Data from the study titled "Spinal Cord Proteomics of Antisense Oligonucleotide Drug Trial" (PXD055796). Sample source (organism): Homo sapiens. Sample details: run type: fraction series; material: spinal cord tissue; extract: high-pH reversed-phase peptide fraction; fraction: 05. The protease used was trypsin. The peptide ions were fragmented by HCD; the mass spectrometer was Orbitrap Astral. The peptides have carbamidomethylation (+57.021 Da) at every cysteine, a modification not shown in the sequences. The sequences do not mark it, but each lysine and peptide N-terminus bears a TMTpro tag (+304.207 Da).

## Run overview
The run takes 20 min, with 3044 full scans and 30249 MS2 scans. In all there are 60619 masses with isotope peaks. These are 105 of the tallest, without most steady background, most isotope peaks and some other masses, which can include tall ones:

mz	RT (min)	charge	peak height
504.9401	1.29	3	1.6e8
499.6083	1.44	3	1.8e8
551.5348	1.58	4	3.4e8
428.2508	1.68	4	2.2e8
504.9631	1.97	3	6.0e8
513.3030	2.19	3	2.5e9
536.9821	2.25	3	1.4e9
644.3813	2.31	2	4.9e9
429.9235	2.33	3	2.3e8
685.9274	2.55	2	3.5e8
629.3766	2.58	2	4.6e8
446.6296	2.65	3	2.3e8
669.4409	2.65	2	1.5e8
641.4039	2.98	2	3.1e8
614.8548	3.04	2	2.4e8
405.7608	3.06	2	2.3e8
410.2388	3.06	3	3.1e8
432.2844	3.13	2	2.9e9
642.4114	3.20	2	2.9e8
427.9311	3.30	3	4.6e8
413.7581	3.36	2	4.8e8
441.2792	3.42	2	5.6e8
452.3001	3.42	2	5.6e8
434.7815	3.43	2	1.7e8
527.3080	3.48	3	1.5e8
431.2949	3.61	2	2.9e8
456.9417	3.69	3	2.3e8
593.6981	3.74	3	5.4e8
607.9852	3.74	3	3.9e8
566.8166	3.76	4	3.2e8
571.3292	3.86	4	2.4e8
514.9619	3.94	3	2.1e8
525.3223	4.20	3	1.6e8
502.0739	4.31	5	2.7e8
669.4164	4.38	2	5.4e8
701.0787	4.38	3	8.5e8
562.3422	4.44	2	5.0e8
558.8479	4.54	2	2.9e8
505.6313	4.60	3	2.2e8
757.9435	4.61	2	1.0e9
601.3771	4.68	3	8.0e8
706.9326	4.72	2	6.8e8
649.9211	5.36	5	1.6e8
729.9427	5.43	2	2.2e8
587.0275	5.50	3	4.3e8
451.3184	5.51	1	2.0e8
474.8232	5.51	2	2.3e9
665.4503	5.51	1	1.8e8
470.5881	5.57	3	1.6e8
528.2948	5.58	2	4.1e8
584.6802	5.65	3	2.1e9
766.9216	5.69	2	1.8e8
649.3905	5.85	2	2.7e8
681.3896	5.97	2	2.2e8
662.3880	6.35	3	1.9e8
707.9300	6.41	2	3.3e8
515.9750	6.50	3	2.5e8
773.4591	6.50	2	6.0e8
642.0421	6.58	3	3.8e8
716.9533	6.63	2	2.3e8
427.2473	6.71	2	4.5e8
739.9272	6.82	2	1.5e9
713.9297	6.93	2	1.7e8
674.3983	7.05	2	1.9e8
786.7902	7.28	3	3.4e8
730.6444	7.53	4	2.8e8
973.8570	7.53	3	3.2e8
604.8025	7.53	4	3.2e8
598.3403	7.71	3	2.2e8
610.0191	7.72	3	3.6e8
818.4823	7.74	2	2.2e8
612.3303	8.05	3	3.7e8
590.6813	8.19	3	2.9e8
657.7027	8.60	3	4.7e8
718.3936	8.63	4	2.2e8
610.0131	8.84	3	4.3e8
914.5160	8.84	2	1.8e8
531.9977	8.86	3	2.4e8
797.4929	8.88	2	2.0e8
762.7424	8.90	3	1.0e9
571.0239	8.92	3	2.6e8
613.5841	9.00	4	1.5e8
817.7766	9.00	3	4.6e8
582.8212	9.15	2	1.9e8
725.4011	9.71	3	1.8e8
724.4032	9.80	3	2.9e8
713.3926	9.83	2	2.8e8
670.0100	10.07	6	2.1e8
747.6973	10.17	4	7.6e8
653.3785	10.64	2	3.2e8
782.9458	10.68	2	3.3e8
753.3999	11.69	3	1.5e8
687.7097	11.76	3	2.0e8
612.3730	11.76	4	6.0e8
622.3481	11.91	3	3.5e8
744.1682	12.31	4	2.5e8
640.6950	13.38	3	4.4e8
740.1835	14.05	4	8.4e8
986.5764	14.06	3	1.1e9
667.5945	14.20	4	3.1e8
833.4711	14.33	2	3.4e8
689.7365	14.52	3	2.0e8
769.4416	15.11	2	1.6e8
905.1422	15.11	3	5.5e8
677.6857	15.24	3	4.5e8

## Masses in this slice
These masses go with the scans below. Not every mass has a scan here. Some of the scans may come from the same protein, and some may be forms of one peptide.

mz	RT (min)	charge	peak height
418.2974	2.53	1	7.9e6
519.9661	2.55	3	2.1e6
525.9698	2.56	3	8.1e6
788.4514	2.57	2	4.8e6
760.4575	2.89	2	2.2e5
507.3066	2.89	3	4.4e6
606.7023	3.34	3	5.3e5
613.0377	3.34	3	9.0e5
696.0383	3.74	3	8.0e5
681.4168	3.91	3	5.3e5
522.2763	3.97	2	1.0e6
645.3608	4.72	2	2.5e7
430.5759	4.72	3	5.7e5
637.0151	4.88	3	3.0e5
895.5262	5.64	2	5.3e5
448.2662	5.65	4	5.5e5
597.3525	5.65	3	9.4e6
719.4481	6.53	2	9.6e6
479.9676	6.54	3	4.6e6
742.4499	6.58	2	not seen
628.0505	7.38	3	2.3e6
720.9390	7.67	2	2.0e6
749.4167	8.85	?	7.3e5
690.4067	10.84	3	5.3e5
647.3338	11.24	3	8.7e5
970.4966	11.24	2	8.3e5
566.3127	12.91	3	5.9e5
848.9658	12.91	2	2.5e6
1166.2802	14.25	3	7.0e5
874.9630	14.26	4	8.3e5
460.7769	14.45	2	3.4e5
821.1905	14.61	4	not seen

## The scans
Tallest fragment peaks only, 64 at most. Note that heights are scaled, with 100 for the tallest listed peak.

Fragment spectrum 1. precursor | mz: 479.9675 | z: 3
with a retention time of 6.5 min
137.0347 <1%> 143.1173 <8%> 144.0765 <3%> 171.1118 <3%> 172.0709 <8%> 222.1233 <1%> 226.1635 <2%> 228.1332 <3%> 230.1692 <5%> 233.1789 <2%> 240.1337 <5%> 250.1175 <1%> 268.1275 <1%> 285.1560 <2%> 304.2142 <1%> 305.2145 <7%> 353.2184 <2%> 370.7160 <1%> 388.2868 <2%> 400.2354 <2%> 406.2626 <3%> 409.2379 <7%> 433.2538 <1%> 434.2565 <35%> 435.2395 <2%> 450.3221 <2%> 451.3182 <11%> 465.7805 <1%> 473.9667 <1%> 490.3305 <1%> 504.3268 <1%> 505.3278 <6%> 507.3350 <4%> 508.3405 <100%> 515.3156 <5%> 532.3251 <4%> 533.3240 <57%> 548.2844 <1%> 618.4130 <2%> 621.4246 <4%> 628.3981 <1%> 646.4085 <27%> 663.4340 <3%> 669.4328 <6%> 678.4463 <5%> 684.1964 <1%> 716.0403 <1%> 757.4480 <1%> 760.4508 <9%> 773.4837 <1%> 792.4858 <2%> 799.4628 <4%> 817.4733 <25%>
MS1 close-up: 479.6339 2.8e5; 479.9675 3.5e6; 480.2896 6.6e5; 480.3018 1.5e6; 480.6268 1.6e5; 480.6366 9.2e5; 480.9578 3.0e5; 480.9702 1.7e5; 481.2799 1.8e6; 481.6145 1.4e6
Fragment matches:
mz,ion
508.3405,y2
533.3240,b2
434.2565,b1
646.4085,b3
817.4733,b5
451.3182,y1
760.4508,b4
172.0709,int(NG)
143.1173,int(GL-CO)
305.2145,intact tag
505.3278,a2
515.3156,b2-H2O
678.4463,y4
799.4628,b5-H2O
621.4246,y3
406.2626,a1
228.1332,int(LN)
171.1118,int(GL)
144.0765,int(NG-CO)
618.4130,a3
792.4858,y5
285.1560,int(LNG)
226.1635,y1²⁺
628.3981,b3-H2O
490.3305,y2-H2O
473.9667,p-H2O³⁺
Plausible peptides:
1. EVLNGLGK [high]
Protein: Amine oxidase [flavin-containing] A (MAOA, P21397)

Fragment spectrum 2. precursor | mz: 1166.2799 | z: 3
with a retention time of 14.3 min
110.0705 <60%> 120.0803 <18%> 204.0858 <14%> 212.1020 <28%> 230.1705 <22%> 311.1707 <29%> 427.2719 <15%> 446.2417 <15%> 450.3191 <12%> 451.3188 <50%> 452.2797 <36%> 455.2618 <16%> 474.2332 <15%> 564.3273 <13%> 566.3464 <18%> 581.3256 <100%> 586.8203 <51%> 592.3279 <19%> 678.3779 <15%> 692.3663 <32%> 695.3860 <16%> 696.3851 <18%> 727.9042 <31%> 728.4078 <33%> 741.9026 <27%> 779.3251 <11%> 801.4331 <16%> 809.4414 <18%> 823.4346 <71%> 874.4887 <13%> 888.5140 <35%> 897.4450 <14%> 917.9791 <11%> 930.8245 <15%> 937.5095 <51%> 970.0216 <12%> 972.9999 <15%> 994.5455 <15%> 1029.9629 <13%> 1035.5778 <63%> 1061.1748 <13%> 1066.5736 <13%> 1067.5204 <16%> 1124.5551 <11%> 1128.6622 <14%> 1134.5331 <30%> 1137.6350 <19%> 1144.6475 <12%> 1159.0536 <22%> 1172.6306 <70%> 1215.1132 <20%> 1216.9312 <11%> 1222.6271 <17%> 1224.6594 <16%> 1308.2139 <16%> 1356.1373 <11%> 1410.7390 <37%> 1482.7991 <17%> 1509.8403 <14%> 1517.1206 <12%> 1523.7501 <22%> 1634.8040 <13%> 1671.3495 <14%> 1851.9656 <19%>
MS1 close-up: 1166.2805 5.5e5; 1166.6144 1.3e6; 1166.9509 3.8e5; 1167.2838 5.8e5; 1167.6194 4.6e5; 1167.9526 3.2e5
Fragment matches:
mz,ion
581.3256,b2
823.4346,b11²⁺
1172.6306,b7
1035.5778,b6
110.0705,immonium H
937.5095,y5
586.8203,b7²⁺
451.3188,y1
1410.7390,y9
452.2797,b1
888.5140,b5
692.3663,b9²⁺
311.1707,int(PNV)
212.1020,int(PN)
741.9026,b10²⁺
1523.7501,b24²⁺
1215.1132,b19-H2O²⁺
1137.6350,y7
1851.9656,y14
566.3464,y2
120.0803,immonium F
1222.6271,y19-H2O²⁺
1482.7991,b10
455.2618,int(PPLF)
695.3860,y3
474.2332,int(PNVY)
678.3779,b3
1144.6475,a7
917.9791,y14-NH3²⁺
Plausible peptides:
1. FEPPLFHPNVYPSGTVCLSILEEDK [high]
Protein: SUMO-conjugating enzyme UBC9 (UBE2I, P63279)

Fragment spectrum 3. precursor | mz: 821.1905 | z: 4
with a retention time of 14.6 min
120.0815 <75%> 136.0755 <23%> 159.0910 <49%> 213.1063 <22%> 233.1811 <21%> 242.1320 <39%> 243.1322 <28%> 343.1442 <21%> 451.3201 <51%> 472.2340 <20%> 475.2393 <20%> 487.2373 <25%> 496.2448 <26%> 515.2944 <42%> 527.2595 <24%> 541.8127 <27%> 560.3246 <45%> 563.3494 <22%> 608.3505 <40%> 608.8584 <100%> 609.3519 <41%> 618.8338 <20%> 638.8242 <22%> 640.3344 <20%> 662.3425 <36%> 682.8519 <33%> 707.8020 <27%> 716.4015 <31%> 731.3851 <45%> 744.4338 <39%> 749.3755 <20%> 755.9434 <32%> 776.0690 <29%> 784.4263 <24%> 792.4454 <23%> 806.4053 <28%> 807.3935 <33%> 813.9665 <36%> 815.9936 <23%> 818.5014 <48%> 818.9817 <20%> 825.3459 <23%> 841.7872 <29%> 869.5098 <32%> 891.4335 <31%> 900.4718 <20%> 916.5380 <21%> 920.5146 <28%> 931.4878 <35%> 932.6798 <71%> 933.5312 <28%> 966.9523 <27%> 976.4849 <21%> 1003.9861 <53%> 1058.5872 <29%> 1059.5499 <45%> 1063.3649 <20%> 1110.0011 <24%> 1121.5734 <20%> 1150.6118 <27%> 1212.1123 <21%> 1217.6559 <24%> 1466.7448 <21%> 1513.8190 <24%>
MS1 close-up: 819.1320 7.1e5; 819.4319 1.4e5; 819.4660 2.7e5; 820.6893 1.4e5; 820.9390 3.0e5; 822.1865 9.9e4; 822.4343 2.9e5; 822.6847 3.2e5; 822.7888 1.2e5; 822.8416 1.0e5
Fragment matches: -
Plausible peptides: unassigned

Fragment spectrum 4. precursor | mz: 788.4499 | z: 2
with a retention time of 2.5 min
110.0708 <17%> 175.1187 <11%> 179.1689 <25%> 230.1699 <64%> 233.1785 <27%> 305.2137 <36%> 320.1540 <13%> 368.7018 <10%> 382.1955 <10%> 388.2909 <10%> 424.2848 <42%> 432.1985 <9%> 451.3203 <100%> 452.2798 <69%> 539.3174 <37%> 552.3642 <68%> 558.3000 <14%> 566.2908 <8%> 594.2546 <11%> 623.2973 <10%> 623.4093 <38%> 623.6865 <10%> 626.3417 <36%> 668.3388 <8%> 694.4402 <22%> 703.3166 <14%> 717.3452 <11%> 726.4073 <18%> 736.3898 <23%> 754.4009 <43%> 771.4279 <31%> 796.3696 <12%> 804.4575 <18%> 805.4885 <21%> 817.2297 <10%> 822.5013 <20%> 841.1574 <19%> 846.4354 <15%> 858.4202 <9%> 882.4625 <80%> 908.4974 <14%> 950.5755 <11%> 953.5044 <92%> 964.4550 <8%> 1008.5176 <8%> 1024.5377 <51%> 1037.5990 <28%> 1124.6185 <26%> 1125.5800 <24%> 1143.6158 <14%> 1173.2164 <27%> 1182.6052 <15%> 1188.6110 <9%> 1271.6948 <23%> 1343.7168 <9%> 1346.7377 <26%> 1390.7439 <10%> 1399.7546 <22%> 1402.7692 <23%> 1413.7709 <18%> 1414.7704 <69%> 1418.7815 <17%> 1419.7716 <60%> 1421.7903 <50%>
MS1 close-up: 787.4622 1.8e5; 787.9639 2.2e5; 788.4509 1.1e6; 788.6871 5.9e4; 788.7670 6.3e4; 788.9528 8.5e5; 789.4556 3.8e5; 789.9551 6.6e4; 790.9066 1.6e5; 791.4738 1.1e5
Fragment matches:
mz,ion
451.3203,y1
953.5044,b6
882.4625,b5
452.2798,b1
552.3642,y2
1024.5377,b7
754.4009,b4
424.2848,a1
623.4093,y3
539.3174,b2
626.3417,b3
305.2137,intact tag
1037.5990,y7
1124.6185,y8
1125.5800,b8
736.3898,b4-H2O
694.4402,y4
805.4885,y5-NH3
822.5013,y5
726.4073,a4
950.5755,y6
Plausible peptides:
1. FSSQQAATK [high]
Protein: PC4 and SFRS1-interacting protein (PSIP1, O75475)

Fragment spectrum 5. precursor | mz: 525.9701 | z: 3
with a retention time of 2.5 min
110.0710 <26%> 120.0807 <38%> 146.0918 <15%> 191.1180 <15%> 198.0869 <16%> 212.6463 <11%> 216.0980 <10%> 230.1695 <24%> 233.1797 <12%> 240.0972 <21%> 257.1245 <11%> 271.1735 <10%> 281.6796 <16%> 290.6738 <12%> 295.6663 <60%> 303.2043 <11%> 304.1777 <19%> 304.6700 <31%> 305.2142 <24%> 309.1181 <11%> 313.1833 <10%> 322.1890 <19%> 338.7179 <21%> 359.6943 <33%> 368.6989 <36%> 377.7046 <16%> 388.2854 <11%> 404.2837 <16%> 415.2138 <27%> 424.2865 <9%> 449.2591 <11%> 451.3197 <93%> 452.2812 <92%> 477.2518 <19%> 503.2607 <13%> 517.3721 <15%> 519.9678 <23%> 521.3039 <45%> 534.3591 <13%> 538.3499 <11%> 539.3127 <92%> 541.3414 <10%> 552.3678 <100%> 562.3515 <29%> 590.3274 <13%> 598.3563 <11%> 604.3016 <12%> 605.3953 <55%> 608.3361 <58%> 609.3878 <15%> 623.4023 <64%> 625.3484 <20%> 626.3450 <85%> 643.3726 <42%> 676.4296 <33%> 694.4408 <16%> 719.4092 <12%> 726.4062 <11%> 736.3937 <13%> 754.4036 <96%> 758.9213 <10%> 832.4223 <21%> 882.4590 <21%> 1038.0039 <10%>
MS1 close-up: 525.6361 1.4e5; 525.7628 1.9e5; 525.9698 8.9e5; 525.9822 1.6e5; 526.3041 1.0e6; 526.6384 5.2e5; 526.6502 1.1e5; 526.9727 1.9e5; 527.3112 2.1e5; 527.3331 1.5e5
Same neutral mass as scan 4, at another charge and at about the same time. Shared peaks include that scan's b2, b3, b4, b5, y1, y2, y3 and y4.
Fragment matches:
mz,ion
552.3678,y2
754.4036,b4
451.3197,y1
452.2812,b1
539.3127,b2
626.3450,b3
623.4023,y3
608.3361,b3-H2O
605.3953,y3-H2O
521.3039,b2-H2O
120.0807,immonium F
676.4296,y4-H2O
305.2142,intact tag
519.9678,p-H2O³⁺
338.7179,y4-H2O²⁺
882.4590,b5
198.0869,int(SQ-H2O)
694.4408,y4
736.3937,b4-H2O
534.3591,y2-H2O
726.4062,a4
598.3563,a3
257.1245,int(QQ)
216.0980,int(SQ)
424.2865,a1
Plausible peptides:
1. FSSQQAATK [high]
Protein: PC4 and SFRS1-interacting protein (PSIP1, O75475)

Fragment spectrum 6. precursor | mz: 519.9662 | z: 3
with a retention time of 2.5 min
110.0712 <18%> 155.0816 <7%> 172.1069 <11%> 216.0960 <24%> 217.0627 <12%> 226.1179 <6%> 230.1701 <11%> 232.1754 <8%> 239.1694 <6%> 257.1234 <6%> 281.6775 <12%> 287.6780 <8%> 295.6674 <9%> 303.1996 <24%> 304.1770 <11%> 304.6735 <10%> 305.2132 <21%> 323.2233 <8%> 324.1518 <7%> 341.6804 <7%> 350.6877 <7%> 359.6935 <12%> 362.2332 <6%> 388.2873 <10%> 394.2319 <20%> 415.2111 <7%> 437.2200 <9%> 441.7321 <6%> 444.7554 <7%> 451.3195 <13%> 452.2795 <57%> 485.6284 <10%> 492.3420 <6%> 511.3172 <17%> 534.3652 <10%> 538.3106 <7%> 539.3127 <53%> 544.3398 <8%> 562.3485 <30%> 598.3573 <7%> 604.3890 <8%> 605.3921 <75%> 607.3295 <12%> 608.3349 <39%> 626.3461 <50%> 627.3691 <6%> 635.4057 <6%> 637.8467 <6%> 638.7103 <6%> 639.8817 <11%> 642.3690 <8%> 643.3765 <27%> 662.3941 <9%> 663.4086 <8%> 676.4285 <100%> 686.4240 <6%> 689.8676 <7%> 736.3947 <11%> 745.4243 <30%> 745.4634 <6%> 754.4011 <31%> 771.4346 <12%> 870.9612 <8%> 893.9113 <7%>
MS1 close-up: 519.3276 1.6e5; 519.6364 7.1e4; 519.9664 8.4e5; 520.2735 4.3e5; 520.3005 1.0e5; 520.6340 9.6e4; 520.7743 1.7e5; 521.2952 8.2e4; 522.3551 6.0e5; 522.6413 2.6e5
Against scan 4, this peptide measures about 18.01 Da lighter. Shared peaks include scan 4's b1, b2, b3, b4 and y1. Moved by the same mass: that scan's y3 to 605.3921, y4 to 676.4285.
Fragment matches:
mz,ion
676.4285,y4
605.3921,y3
452.2795,b1
539.3127,b2
626.3461,b3
608.3349,b3-H2O
754.4011,b4
216.0960,int(SQ)
303.1996,y3²⁺
305.2132,intact tag
394.2319,y5-NH3²⁺
511.3172,a2
451.3195,y1
736.3947,b4-H2O
598.3573,a3
155.0816,int(AT[Dehydrated])
257.1234,int(QQ)
226.1179,int(AAT[Dehydrated])
Plausible peptides:
1. FSSQQAAT[Dehydrated]K [fairly high]
Protein: PC4 and SFRS1-interacting protein (PSIP1, O75475)

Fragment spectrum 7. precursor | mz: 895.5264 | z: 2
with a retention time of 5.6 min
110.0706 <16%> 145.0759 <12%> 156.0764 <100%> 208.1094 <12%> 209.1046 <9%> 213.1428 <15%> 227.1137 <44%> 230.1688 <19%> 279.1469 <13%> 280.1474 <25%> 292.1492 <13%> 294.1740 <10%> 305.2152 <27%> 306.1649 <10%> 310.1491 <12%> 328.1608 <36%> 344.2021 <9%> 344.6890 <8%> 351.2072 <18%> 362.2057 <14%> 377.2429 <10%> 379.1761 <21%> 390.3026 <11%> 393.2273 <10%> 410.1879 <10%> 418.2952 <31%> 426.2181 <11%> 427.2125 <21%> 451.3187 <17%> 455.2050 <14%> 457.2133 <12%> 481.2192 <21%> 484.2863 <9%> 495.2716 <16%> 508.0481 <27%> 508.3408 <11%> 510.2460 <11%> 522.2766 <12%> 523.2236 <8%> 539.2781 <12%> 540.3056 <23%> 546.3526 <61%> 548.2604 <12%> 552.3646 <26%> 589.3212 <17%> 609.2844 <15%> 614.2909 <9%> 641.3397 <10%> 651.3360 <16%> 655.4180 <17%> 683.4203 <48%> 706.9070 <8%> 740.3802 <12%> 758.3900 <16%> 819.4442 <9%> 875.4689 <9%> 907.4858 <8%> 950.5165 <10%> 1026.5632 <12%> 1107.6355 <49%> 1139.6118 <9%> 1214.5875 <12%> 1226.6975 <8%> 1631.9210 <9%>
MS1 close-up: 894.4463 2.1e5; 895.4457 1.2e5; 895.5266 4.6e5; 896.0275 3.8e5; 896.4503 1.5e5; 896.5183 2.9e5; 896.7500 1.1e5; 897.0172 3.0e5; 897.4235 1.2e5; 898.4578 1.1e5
Fragment matches:
mz,ion
546.3526,b2
1107.6355,y7
683.4203,b3
418.2952,b1
305.2152,intact tag
552.3646,y2
655.4180,a3
451.3187,y1
110.0706,immonium H
390.3026,a1
1139.6118,b7
1226.6975,y8-H2O
Plausible peptides:
1. LQHPDMLVTK [high]
Protein: Band 4.1-like protein 1 (EPB41L1, Q9H4G0)

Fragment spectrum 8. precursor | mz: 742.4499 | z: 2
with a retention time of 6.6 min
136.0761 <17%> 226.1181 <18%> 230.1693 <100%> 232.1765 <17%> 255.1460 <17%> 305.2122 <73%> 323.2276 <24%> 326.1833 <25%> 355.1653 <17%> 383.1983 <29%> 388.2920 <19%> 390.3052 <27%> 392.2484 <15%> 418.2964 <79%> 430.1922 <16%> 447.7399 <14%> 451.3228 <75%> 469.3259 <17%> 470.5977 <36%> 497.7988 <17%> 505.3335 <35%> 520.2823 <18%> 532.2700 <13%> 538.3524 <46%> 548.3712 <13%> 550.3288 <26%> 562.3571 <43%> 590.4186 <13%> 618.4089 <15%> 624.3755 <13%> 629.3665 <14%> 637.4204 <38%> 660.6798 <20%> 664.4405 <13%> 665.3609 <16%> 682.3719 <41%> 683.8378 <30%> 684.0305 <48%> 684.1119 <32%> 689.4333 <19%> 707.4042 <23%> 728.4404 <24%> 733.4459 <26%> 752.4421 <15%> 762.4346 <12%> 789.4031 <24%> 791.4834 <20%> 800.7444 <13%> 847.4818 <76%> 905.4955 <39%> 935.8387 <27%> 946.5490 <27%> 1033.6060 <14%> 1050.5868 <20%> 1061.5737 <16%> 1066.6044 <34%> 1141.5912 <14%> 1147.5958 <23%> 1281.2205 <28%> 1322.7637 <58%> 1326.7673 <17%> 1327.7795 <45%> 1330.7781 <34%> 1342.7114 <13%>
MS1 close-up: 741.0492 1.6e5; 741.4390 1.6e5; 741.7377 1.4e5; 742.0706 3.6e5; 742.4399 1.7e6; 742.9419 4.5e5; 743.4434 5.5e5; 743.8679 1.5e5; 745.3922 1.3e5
Fragment matches:
mz,ion
418.2964,b1
847.4818,b5
451.3228,y1
305.2122,intact tag
538.3524,y2
637.4204,y3
505.3335,b2
1066.6044,y7
946.5490,b6
390.3052,a1
733.4459,p-H2O²⁺
430.1922,int(SLND)
618.4089,b3
752.4421,y4
590.4186,a3
Plausible peptides:
1. ISLNDVSK [high]
Protein: Protein mono-ADP-ribosyltransferase PARP4 (PARP4, Q9UKK3)

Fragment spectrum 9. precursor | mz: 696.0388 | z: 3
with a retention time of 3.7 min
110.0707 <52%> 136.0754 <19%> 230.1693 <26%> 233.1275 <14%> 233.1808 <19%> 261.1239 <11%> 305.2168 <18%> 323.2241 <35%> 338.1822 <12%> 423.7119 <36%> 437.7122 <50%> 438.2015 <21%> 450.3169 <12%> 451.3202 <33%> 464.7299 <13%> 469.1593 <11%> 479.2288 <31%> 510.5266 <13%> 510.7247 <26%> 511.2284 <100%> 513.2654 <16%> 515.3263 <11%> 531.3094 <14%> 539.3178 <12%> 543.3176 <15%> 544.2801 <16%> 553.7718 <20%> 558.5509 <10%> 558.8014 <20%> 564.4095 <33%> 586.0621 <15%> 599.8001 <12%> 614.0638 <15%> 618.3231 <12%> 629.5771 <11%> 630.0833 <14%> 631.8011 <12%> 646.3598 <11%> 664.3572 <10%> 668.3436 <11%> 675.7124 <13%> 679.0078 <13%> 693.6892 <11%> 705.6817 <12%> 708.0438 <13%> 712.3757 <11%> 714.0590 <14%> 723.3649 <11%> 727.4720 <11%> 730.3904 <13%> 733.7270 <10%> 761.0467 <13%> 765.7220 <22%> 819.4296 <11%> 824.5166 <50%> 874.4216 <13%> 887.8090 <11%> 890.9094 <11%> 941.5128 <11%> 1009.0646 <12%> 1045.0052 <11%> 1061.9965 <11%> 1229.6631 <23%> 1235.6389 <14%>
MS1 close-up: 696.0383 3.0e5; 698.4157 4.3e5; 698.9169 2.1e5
Fragment matches:
mz,ion
511.2284,b6²⁺
110.0707,immonium H
824.5166,y4
437.7122,b5²⁺
564.4095,y2
451.3202,y1
136.0754,immonium Y
305.2168,intact tag
543.3176,b2
874.4216,b5
631.8011,b8²⁺
515.3263,a2
727.4720,y3
469.1593,int(HCGN)
Plausible peptides:
1. THCGNM[Oxidation]LQPYLK [high]
Protein: Phytanoyl-CoA hydroxylase-interacting protein (PHYHIP, Q92561)

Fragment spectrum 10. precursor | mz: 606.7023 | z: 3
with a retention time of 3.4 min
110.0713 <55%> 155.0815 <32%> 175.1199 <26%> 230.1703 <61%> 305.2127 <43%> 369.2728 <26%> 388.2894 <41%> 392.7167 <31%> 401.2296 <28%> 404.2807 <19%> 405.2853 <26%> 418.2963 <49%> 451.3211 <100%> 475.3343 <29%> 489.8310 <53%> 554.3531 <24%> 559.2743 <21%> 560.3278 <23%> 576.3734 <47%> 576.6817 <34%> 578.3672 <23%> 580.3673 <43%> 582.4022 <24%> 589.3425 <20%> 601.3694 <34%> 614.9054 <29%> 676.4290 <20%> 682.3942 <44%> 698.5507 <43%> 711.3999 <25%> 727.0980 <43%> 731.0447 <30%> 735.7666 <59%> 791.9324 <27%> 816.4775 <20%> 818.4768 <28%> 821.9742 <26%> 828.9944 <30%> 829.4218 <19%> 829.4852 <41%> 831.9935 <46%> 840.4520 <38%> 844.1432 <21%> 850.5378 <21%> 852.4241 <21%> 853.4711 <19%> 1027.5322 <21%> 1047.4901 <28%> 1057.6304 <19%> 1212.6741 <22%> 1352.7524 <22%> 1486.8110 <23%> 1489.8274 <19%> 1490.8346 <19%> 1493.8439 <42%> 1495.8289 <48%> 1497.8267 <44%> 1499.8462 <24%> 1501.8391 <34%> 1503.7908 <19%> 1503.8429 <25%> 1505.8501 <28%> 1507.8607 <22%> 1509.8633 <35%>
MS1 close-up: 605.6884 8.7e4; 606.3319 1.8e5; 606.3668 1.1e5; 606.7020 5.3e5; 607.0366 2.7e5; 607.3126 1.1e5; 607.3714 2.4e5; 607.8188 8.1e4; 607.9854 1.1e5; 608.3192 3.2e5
Fragment matches:
mz,ion
451.3211,y1
489.8310,b3²⁺
305.2127,intact tag
580.3673,y2
840.4520,y4
711.3999,y3
554.3531,b4²⁺
Plausible peptides:
1. KIQEMEK [fairly high]
Protein: Protein spire homolog 1 (SPIRE1, Q08AE8)

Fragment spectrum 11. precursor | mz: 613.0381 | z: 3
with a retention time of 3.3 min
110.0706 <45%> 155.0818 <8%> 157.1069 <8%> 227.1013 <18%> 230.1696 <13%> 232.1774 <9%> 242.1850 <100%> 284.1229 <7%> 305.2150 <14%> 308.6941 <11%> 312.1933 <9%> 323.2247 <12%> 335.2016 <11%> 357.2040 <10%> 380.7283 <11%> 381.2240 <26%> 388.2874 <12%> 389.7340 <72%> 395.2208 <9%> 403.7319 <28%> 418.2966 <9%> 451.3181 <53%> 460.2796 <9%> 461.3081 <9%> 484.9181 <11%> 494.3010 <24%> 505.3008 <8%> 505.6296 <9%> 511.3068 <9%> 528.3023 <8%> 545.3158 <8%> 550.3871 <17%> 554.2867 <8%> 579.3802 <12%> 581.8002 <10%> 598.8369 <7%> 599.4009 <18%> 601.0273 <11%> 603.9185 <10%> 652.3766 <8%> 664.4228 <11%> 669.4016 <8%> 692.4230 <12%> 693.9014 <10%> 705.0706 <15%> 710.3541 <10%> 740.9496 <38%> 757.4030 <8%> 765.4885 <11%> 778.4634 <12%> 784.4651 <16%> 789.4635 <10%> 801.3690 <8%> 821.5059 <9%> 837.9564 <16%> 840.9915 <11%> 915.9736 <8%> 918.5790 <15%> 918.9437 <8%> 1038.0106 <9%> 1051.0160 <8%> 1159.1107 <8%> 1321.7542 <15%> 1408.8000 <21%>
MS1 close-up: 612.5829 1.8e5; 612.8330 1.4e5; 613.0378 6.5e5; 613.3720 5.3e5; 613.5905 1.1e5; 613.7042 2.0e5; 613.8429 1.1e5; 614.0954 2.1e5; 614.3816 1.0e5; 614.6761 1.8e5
Fragment matches:
mz,ion
451.3181,y1
110.0706,immonium H
403.7319,b4²⁺
305.2150,intact tag
579.3802,y2
335.2016,b3²⁺
693.9014,b9²⁺
821.5059,y4
395.2208,b4-NH3²⁺
460.2796,b5²⁺
418.2966,b1
652.3766,b3-NH3
669.4016,b3
Plausible peptides:
1. IHNHLPEIQK [fairly high]
Protein: Mitochondrial inner membrane protein OXA1L (OXA1L, Q15070)

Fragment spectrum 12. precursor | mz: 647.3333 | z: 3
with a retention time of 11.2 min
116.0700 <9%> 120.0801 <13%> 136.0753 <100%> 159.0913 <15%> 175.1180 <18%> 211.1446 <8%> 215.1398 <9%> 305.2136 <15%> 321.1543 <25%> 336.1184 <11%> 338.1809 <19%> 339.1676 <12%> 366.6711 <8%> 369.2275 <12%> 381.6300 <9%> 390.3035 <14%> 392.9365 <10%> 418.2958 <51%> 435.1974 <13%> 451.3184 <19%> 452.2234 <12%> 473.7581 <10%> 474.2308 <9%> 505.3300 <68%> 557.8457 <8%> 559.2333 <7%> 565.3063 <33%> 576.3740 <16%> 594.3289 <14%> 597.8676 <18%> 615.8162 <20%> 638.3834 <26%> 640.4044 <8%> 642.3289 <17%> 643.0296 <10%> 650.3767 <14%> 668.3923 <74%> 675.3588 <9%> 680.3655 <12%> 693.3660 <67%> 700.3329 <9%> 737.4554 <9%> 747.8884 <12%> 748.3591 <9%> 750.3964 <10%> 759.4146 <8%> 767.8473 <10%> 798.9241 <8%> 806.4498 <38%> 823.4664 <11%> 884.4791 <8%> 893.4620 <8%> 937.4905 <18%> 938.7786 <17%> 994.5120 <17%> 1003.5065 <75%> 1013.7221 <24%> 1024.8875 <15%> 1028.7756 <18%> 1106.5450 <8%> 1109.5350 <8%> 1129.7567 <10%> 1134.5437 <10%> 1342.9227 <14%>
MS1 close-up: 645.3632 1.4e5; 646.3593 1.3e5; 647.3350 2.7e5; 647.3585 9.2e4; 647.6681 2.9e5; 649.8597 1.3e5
Fragment matches:
mz,ion
136.0753,immonium Y
1003.5065,b6
668.3923,b3
505.3300,b2
693.3660,y5
418.2958,b1
806.4498,y6
565.3063,y4
321.1543,y2-NH3
338.1809,y2
937.4905,y7
175.1180,y1
994.5120,y8
305.2136,intact tag
650.3767,b3-H2O
390.3035,a1
435.1974,y3-NH3
452.2234,y3
336.1184,int(YDG)
1134.5437,b7
1106.5450,a7
1109.5350,y9
Plausible peptides:
1. LSYYDGMIQLNYR [high]
Protein: Cation-independent mannose-6-phosphate receptor (IGF2R, P11717)

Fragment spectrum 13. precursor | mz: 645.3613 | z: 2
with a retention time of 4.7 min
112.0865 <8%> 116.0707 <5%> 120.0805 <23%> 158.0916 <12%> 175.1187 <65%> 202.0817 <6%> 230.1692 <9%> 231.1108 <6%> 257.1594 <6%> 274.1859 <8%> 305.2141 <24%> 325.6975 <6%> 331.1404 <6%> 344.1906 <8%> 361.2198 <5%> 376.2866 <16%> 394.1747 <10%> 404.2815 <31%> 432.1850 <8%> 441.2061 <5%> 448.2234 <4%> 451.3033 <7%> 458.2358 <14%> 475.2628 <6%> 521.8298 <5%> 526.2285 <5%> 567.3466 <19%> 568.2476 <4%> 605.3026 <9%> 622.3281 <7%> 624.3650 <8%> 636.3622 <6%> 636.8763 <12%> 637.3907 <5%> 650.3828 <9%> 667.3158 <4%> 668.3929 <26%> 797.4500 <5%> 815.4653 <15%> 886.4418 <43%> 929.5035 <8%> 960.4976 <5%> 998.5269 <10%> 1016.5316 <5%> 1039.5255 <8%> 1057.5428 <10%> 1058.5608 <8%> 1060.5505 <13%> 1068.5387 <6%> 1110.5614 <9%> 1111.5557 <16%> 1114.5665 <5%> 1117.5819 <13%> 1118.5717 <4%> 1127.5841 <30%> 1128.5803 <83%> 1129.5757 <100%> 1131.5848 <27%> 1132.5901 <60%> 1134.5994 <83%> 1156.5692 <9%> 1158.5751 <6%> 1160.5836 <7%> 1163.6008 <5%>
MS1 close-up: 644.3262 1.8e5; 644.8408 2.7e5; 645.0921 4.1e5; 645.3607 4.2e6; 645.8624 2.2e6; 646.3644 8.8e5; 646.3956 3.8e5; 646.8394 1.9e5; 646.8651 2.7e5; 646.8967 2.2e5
Fragment matches:
mz,ion
175.1187,y1
886.4418,y7
404.2815,b1
668.3929,b3
305.2141,intact tag
120.0805,immonium F
567.3466,b2
376.2866,a1
815.4653,b4
458.2358,y4-NH3
158.0916,y1-NH3
998.5269,b6-H2O
650.3828,b3-H2O
605.3026,y5-NH3
112.0865,immonium R-NH3
929.5035,b5
344.1906,y3-NH3
274.1859,y2
622.3281,y5
636.3622,p-H2O²⁺
257.1594,y2-NH3
475.2628,y4
526.2285,int(YTFN)
797.4500,b4-H2O
1016.5316,b6
361.2198,y3
Plausible peptides:
1. VYTFNSVR [high]
Protein: Isoform D of Plasma membrane calcium-transporting ATPase 1 (ATP2B1, P20020-1) (or a close relative)

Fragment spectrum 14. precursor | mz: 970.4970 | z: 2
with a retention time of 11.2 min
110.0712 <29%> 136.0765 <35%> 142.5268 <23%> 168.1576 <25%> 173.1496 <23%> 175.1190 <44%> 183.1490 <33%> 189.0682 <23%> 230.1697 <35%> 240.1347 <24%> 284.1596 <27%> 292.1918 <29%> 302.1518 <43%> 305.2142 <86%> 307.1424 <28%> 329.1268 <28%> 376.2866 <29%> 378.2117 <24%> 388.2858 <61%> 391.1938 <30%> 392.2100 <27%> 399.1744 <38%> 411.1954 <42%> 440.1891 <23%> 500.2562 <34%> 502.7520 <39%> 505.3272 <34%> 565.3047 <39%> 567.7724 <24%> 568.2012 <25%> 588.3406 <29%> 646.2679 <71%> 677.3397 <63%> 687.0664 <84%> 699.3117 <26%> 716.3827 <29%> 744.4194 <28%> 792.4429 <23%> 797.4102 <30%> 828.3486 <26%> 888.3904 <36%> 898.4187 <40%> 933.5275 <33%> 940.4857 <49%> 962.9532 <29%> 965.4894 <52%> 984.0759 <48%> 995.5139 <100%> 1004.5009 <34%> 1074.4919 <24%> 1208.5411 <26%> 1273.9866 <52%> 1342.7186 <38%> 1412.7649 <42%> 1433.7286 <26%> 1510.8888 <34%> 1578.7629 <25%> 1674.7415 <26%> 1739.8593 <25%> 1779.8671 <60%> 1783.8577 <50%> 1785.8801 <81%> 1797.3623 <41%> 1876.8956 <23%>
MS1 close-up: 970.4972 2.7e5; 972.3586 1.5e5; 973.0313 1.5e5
The same neutral mass as scan 12, at another charge and at about the same time. Shared peaks include scan 12's b2, y1 and y4.
Fragment matches:
mz,ion
305.2142,intact tag
175.1190,y1
565.3047,y4
136.0765,immonium Y
505.3272,b2
Plausible peptides:
1. LSYYDGMIQLNYR [fairly high]
Protein: Cation-independent mannose-6-phosphate receptor (IGF2R, P11717)

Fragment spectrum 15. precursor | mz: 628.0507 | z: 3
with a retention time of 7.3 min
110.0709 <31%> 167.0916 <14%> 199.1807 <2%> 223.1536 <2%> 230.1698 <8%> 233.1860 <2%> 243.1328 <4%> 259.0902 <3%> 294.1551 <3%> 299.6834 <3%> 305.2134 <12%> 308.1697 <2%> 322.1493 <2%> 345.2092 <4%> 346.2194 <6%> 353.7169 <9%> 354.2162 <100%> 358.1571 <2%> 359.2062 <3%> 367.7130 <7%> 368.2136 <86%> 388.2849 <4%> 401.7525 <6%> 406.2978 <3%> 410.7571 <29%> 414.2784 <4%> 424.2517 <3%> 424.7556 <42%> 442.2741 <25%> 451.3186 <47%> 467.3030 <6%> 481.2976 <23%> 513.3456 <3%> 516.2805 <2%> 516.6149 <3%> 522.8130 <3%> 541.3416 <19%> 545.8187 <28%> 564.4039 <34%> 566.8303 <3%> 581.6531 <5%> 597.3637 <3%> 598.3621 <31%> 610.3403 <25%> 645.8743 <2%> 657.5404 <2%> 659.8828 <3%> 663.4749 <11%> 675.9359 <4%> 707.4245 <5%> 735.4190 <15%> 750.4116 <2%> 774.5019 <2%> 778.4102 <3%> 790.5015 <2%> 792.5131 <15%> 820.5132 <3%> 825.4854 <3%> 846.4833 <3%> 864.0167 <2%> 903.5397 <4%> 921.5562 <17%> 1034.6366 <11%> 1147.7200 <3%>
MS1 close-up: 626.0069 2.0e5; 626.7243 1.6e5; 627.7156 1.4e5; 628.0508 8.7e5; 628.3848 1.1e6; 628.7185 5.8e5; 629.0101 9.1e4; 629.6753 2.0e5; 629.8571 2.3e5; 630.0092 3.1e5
Fragment matches:
mz,ion
368.2136,b4²⁺
451.3186,y1
424.7556,b5²⁺
564.4039,y2
598.3621,b3
110.0709,immonium H
545.8187,b7²⁺
610.3403,b8²⁺
442.2741,b1
481.2976,b6²⁺
541.3416,b2
921.5562,y5
792.5131,y4
735.4190,b4
305.2134,intact tag
1034.6366,y6
663.4749,y3
707.4245,a4
903.5397,y5-H2O
414.2784,a1
243.1328,int(LE)
513.3456,a2
299.6834,b3²⁺
294.1551,int(VGH)
359.2062,b4-H2O²⁺
259.0902,int(EE)
1147.7200,y7
308.1697,int(GHL)
358.1571,int(EEV)
774.5019,y4-H2O
Plausible peptides:
1. HVGHLLEEVLK [high]
Protein: D-ribitol-5-phosphate cytidylyltransferase (CRPPA, A4D126)

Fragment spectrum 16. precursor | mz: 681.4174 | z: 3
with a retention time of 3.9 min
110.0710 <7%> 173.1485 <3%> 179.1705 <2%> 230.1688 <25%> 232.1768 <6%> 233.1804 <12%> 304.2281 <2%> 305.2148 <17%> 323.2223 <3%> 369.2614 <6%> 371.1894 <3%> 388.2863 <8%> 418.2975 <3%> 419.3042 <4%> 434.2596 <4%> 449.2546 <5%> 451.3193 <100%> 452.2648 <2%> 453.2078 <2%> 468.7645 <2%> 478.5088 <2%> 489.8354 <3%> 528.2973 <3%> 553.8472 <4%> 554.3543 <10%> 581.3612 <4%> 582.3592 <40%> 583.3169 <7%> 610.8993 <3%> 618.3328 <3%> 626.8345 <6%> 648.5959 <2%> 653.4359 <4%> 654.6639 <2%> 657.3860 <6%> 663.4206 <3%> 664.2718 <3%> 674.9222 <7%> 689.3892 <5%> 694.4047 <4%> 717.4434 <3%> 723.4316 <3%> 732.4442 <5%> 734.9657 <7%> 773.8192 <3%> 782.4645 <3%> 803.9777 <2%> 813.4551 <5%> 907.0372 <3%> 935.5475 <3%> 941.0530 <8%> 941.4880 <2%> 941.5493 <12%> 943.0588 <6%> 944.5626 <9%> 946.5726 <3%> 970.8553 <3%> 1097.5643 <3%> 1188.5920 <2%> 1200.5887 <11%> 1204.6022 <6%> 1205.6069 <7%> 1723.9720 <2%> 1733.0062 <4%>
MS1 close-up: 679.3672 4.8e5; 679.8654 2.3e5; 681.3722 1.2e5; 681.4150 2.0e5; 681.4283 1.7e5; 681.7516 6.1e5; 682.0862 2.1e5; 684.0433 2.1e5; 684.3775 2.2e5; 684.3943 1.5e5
Fragment matches:
mz,ion
451.3193,y1
305.2148,intact tag
554.3543,b4²⁺
674.9222,b6²⁺
369.2614,b1²⁺
694.4047,y3
935.5475,y5
723.4316,b7-NH3²⁺
371.1894,int(IQE)
610.8993,b5²⁺
489.8354,b3²⁺
Plausible peptides:
1. KIQELQNEK [fairly high]
Protein: Rho-associated protein kinase 1 (ROCK1, Q13464)

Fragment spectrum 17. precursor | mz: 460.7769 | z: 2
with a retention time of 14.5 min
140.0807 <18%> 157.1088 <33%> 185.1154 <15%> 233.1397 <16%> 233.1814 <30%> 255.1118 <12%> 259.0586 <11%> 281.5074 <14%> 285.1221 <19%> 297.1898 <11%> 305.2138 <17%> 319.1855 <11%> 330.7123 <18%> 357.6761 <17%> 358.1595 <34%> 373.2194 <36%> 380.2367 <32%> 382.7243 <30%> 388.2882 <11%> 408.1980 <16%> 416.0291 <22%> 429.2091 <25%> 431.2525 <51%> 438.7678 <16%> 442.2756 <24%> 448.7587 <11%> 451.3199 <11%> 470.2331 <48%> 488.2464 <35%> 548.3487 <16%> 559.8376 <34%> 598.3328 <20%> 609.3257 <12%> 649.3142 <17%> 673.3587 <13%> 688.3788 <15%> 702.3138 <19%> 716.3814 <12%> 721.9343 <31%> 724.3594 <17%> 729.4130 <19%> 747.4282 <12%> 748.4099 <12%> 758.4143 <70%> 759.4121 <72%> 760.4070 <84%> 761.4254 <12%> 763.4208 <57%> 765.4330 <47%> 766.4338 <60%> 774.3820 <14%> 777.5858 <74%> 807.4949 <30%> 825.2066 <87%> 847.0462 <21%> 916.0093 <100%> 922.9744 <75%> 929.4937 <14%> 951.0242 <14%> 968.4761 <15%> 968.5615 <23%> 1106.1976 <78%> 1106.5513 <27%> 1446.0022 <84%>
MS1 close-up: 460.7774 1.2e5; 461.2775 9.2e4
Fragment matches: -
Plausible peptides: unknown

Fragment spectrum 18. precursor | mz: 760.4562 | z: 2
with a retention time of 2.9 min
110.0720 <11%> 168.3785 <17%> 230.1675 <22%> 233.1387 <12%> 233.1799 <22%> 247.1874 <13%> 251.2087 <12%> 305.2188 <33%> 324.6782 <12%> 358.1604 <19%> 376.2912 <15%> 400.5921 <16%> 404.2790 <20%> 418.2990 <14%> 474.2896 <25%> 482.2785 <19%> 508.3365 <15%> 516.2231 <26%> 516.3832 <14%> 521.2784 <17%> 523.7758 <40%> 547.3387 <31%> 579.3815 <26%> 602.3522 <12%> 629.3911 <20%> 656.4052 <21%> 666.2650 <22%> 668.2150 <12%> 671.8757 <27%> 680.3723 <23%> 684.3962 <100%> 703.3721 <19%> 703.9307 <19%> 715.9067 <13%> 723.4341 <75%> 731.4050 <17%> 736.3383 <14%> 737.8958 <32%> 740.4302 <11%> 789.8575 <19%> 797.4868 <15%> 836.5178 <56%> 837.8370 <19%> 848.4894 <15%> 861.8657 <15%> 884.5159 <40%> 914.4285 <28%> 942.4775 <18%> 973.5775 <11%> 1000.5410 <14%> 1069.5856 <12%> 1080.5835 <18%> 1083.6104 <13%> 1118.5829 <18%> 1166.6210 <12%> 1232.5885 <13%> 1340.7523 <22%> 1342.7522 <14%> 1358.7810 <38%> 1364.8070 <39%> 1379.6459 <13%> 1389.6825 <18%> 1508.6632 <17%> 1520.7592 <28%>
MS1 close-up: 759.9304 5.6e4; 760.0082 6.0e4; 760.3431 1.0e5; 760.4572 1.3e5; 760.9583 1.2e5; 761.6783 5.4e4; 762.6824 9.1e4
Fragment matches:
mz,ion
684.3962,b3
723.4341,y4
836.5178,y5
547.3387,b2
656.4052,a3
797.4868,b4
418.2990,b1
973.5775,y6
110.0720,immonium H
Plausible peptides:
1. LEHLTGNK [high]
Protein: Rho-associated protein kinase 1 (ROCK1, Q13464)

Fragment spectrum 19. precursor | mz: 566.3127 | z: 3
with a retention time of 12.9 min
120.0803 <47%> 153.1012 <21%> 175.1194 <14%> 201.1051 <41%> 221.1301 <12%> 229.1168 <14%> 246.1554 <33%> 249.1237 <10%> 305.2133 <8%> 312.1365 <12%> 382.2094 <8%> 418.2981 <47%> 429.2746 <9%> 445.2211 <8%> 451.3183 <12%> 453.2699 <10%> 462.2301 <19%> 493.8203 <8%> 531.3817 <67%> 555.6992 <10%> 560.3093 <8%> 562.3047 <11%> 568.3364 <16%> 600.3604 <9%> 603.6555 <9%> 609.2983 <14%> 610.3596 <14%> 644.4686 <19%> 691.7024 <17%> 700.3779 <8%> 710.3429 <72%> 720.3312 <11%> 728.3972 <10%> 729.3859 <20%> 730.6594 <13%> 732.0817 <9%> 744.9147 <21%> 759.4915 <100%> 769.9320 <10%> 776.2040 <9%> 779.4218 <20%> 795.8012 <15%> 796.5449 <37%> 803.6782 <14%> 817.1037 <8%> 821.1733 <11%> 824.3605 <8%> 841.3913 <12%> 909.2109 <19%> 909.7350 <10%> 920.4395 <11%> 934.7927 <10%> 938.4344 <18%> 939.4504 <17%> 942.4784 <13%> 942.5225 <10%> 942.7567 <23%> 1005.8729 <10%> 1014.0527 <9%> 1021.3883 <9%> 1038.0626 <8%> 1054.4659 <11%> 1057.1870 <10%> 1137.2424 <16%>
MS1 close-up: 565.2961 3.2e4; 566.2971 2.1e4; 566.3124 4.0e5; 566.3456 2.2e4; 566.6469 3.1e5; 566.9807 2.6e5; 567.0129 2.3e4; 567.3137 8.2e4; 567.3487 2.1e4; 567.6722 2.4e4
Fragment matches:
mz,ion
759.4915,b4
710.3429,y6
531.3817,b2
418.2981,b1
120.0803,immonium F
246.1554,y2
462.2301,y4
644.4686,b3
938.4344,y8
175.1194,y1
229.1168,int(LD)
609.2983,y5
221.1301,int(TF-CO)
841.3913,y7
249.1237,int(TF)
560.3093,p-H2O³⁺
305.2133,intact tag
824.3605,y7-NH3
Plausible peptides:
1. IILDPMTFSEAR [high]
Protein: Catenin alpha-2 (CTNNA2, P26232)

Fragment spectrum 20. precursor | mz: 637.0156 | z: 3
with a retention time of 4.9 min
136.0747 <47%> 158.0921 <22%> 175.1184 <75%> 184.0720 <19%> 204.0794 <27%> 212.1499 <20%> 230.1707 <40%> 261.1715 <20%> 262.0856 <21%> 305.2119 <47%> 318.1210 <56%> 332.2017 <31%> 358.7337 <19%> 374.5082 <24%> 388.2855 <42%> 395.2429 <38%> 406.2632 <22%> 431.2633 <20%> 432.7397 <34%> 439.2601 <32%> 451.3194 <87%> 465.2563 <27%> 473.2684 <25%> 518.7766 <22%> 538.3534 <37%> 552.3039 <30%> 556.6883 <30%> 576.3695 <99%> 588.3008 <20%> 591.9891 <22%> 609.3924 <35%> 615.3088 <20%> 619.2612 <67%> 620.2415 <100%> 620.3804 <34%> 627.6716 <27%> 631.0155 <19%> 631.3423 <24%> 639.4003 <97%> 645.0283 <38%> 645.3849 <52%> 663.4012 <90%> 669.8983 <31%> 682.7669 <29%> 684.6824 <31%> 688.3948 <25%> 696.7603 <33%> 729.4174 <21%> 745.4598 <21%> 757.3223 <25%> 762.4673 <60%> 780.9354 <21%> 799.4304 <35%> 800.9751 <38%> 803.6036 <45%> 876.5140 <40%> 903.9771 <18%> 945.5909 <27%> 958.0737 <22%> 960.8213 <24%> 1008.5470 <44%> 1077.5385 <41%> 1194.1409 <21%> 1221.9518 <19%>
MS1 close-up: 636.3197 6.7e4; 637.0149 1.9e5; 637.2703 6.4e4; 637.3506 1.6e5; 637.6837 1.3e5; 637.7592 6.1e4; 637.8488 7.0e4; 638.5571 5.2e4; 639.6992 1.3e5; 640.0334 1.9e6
Fragment matches:
mz,ion
576.3695,b3
639.4003,y3
663.4012,b4
451.3194,y1
762.4673,b5
645.3849,b4-H2O
136.0747,immonium Y
876.5140,b6
538.3534,y2
631.3423,p-NH3³⁺
406.2632,b1
615.3088,y8-NH3²⁺
631.0155,p-H2O³⁺
Plausible peptides:
1. TGISVNCAYTSK [high]
Protein: Isoform D of Plasma membrane calcium-transporting ATPase 1 (ATP2B1, P20020-1) (or a close relative)

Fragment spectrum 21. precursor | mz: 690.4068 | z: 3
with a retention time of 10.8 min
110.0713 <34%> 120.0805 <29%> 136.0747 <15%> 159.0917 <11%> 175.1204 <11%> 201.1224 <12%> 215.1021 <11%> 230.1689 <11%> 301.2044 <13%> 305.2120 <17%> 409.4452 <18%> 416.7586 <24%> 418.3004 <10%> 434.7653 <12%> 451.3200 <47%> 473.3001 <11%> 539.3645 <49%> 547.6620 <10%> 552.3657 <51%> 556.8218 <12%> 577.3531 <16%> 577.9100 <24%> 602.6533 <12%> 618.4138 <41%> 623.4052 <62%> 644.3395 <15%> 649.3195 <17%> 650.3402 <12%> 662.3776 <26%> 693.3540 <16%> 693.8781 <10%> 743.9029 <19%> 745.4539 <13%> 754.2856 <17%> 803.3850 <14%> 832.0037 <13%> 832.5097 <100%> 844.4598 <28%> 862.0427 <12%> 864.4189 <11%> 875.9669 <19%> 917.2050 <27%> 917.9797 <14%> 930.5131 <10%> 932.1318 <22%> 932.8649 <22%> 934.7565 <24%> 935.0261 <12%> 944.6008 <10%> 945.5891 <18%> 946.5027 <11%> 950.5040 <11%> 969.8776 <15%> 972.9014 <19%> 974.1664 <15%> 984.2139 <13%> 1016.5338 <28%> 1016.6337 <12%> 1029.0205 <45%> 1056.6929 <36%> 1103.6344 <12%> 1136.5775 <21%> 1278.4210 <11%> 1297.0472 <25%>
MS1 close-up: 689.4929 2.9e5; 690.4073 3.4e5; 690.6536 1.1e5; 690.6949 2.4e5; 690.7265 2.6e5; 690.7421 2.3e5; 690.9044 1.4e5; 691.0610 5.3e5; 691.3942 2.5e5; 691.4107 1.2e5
Fragment matches:
mz,ion
832.5097,b5
623.4052,y3
552.3657,y2
451.3200,y1
618.4138,b3
945.5891,b6
305.2120,intact tag
1016.6337,b7
418.3004,b1
Plausible peptides:
1. LSLVDLAGSERATK with an M+1 precursor [fairly high]
Protein: Kinesin-like protein KIF13B (KIF13B, Q9NQT8)

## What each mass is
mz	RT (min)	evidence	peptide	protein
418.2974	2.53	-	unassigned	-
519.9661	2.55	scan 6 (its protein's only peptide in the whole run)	FSSQQAAT[Dehydrated]K	PSIP1 (rests on one peptide)
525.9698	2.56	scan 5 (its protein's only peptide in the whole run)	FSSQQAATK	PSIP1 (rests on one peptide)
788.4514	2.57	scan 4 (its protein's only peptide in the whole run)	FSSQQAATK	PSIP1 (rests on one peptide)
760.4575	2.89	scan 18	LEHLTGNK	ROCK1
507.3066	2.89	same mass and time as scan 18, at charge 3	LEHLTGNK	ROCK1
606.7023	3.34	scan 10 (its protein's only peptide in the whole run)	KIQEMEK	SPIRE1 (rests on one peptide)
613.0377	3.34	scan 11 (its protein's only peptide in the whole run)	IHNHLPEIQK	OXA1L (rests on one peptide)
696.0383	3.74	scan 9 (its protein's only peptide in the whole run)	THCGNM[Oxidation]LQPYLK	PHYHIP (rests on one peptide)
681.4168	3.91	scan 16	KIQELQNEK	ROCK1
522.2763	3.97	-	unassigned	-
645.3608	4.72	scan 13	VYTFNSVR	ATP2B1 (or a close relative)
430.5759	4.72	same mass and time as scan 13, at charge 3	VYTFNSVR	ATP2B1 (or a close relative)
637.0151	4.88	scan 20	TGISVNCAYTSK	ATP2B1 (or a close relative)
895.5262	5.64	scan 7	LQHPDMLVTK	EPB41L1
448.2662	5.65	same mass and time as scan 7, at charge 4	LQHPDMLVTK	EPB41L1
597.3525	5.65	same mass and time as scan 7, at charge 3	LQHPDMLVTK	EPB41L1
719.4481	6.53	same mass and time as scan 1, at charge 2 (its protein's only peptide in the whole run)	EVLNGLGK	MAOA (rests on one peptide)
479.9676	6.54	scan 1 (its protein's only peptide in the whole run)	EVLNGLGK	MAOA (rests on one peptide)
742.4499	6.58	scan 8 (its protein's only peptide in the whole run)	ISLNDVSK	PARP4 (rests on one peptide)
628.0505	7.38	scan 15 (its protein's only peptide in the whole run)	HVGHLLEEVLK	CRPPA (rests on one peptide)
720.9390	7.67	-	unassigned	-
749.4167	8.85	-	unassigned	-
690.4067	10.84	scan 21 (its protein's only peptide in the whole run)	LSLVDLAGSERATK with an M+1 precursor	KIF13B (rests on one peptide)
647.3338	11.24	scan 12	LSYYDGMIQLNYR	IGF2R
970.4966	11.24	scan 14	LSYYDGMIQLNYR	IGF2R
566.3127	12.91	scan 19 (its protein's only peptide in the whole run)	IILDPMTFSEAR	CTNNA2 (rests on one peptide)
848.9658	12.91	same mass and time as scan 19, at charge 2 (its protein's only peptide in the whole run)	IILDPMTFSEAR	CTNNA2 (rests on one peptide)
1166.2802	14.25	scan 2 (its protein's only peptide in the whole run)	FEPPLFHPNVYPSGTVCLSILEEDK	UBE2I (rests on one peptide)
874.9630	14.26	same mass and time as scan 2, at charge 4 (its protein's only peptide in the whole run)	FEPPLFHPNVYPSGTVCLSILEEDK	UBE2I (rests on one peptide)
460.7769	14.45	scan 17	unassigned	-
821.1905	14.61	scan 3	unassigned	-

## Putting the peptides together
- Scans 13 and 20: 2 peptides of Isoform D of Plasma membrane calcium-transporting ATPase 1 (ATP2B1, P20020-1). These scans cover residues 516-527 and 575-582 of its 1258 residues. Each could also come from a close relative.
- Scans 16 and 18: 2 peptides of Rho-associated protein kinase 1 (ROCK1, Q13464). These scans cover residues 755-762 and 877-885 of its 1354 residues.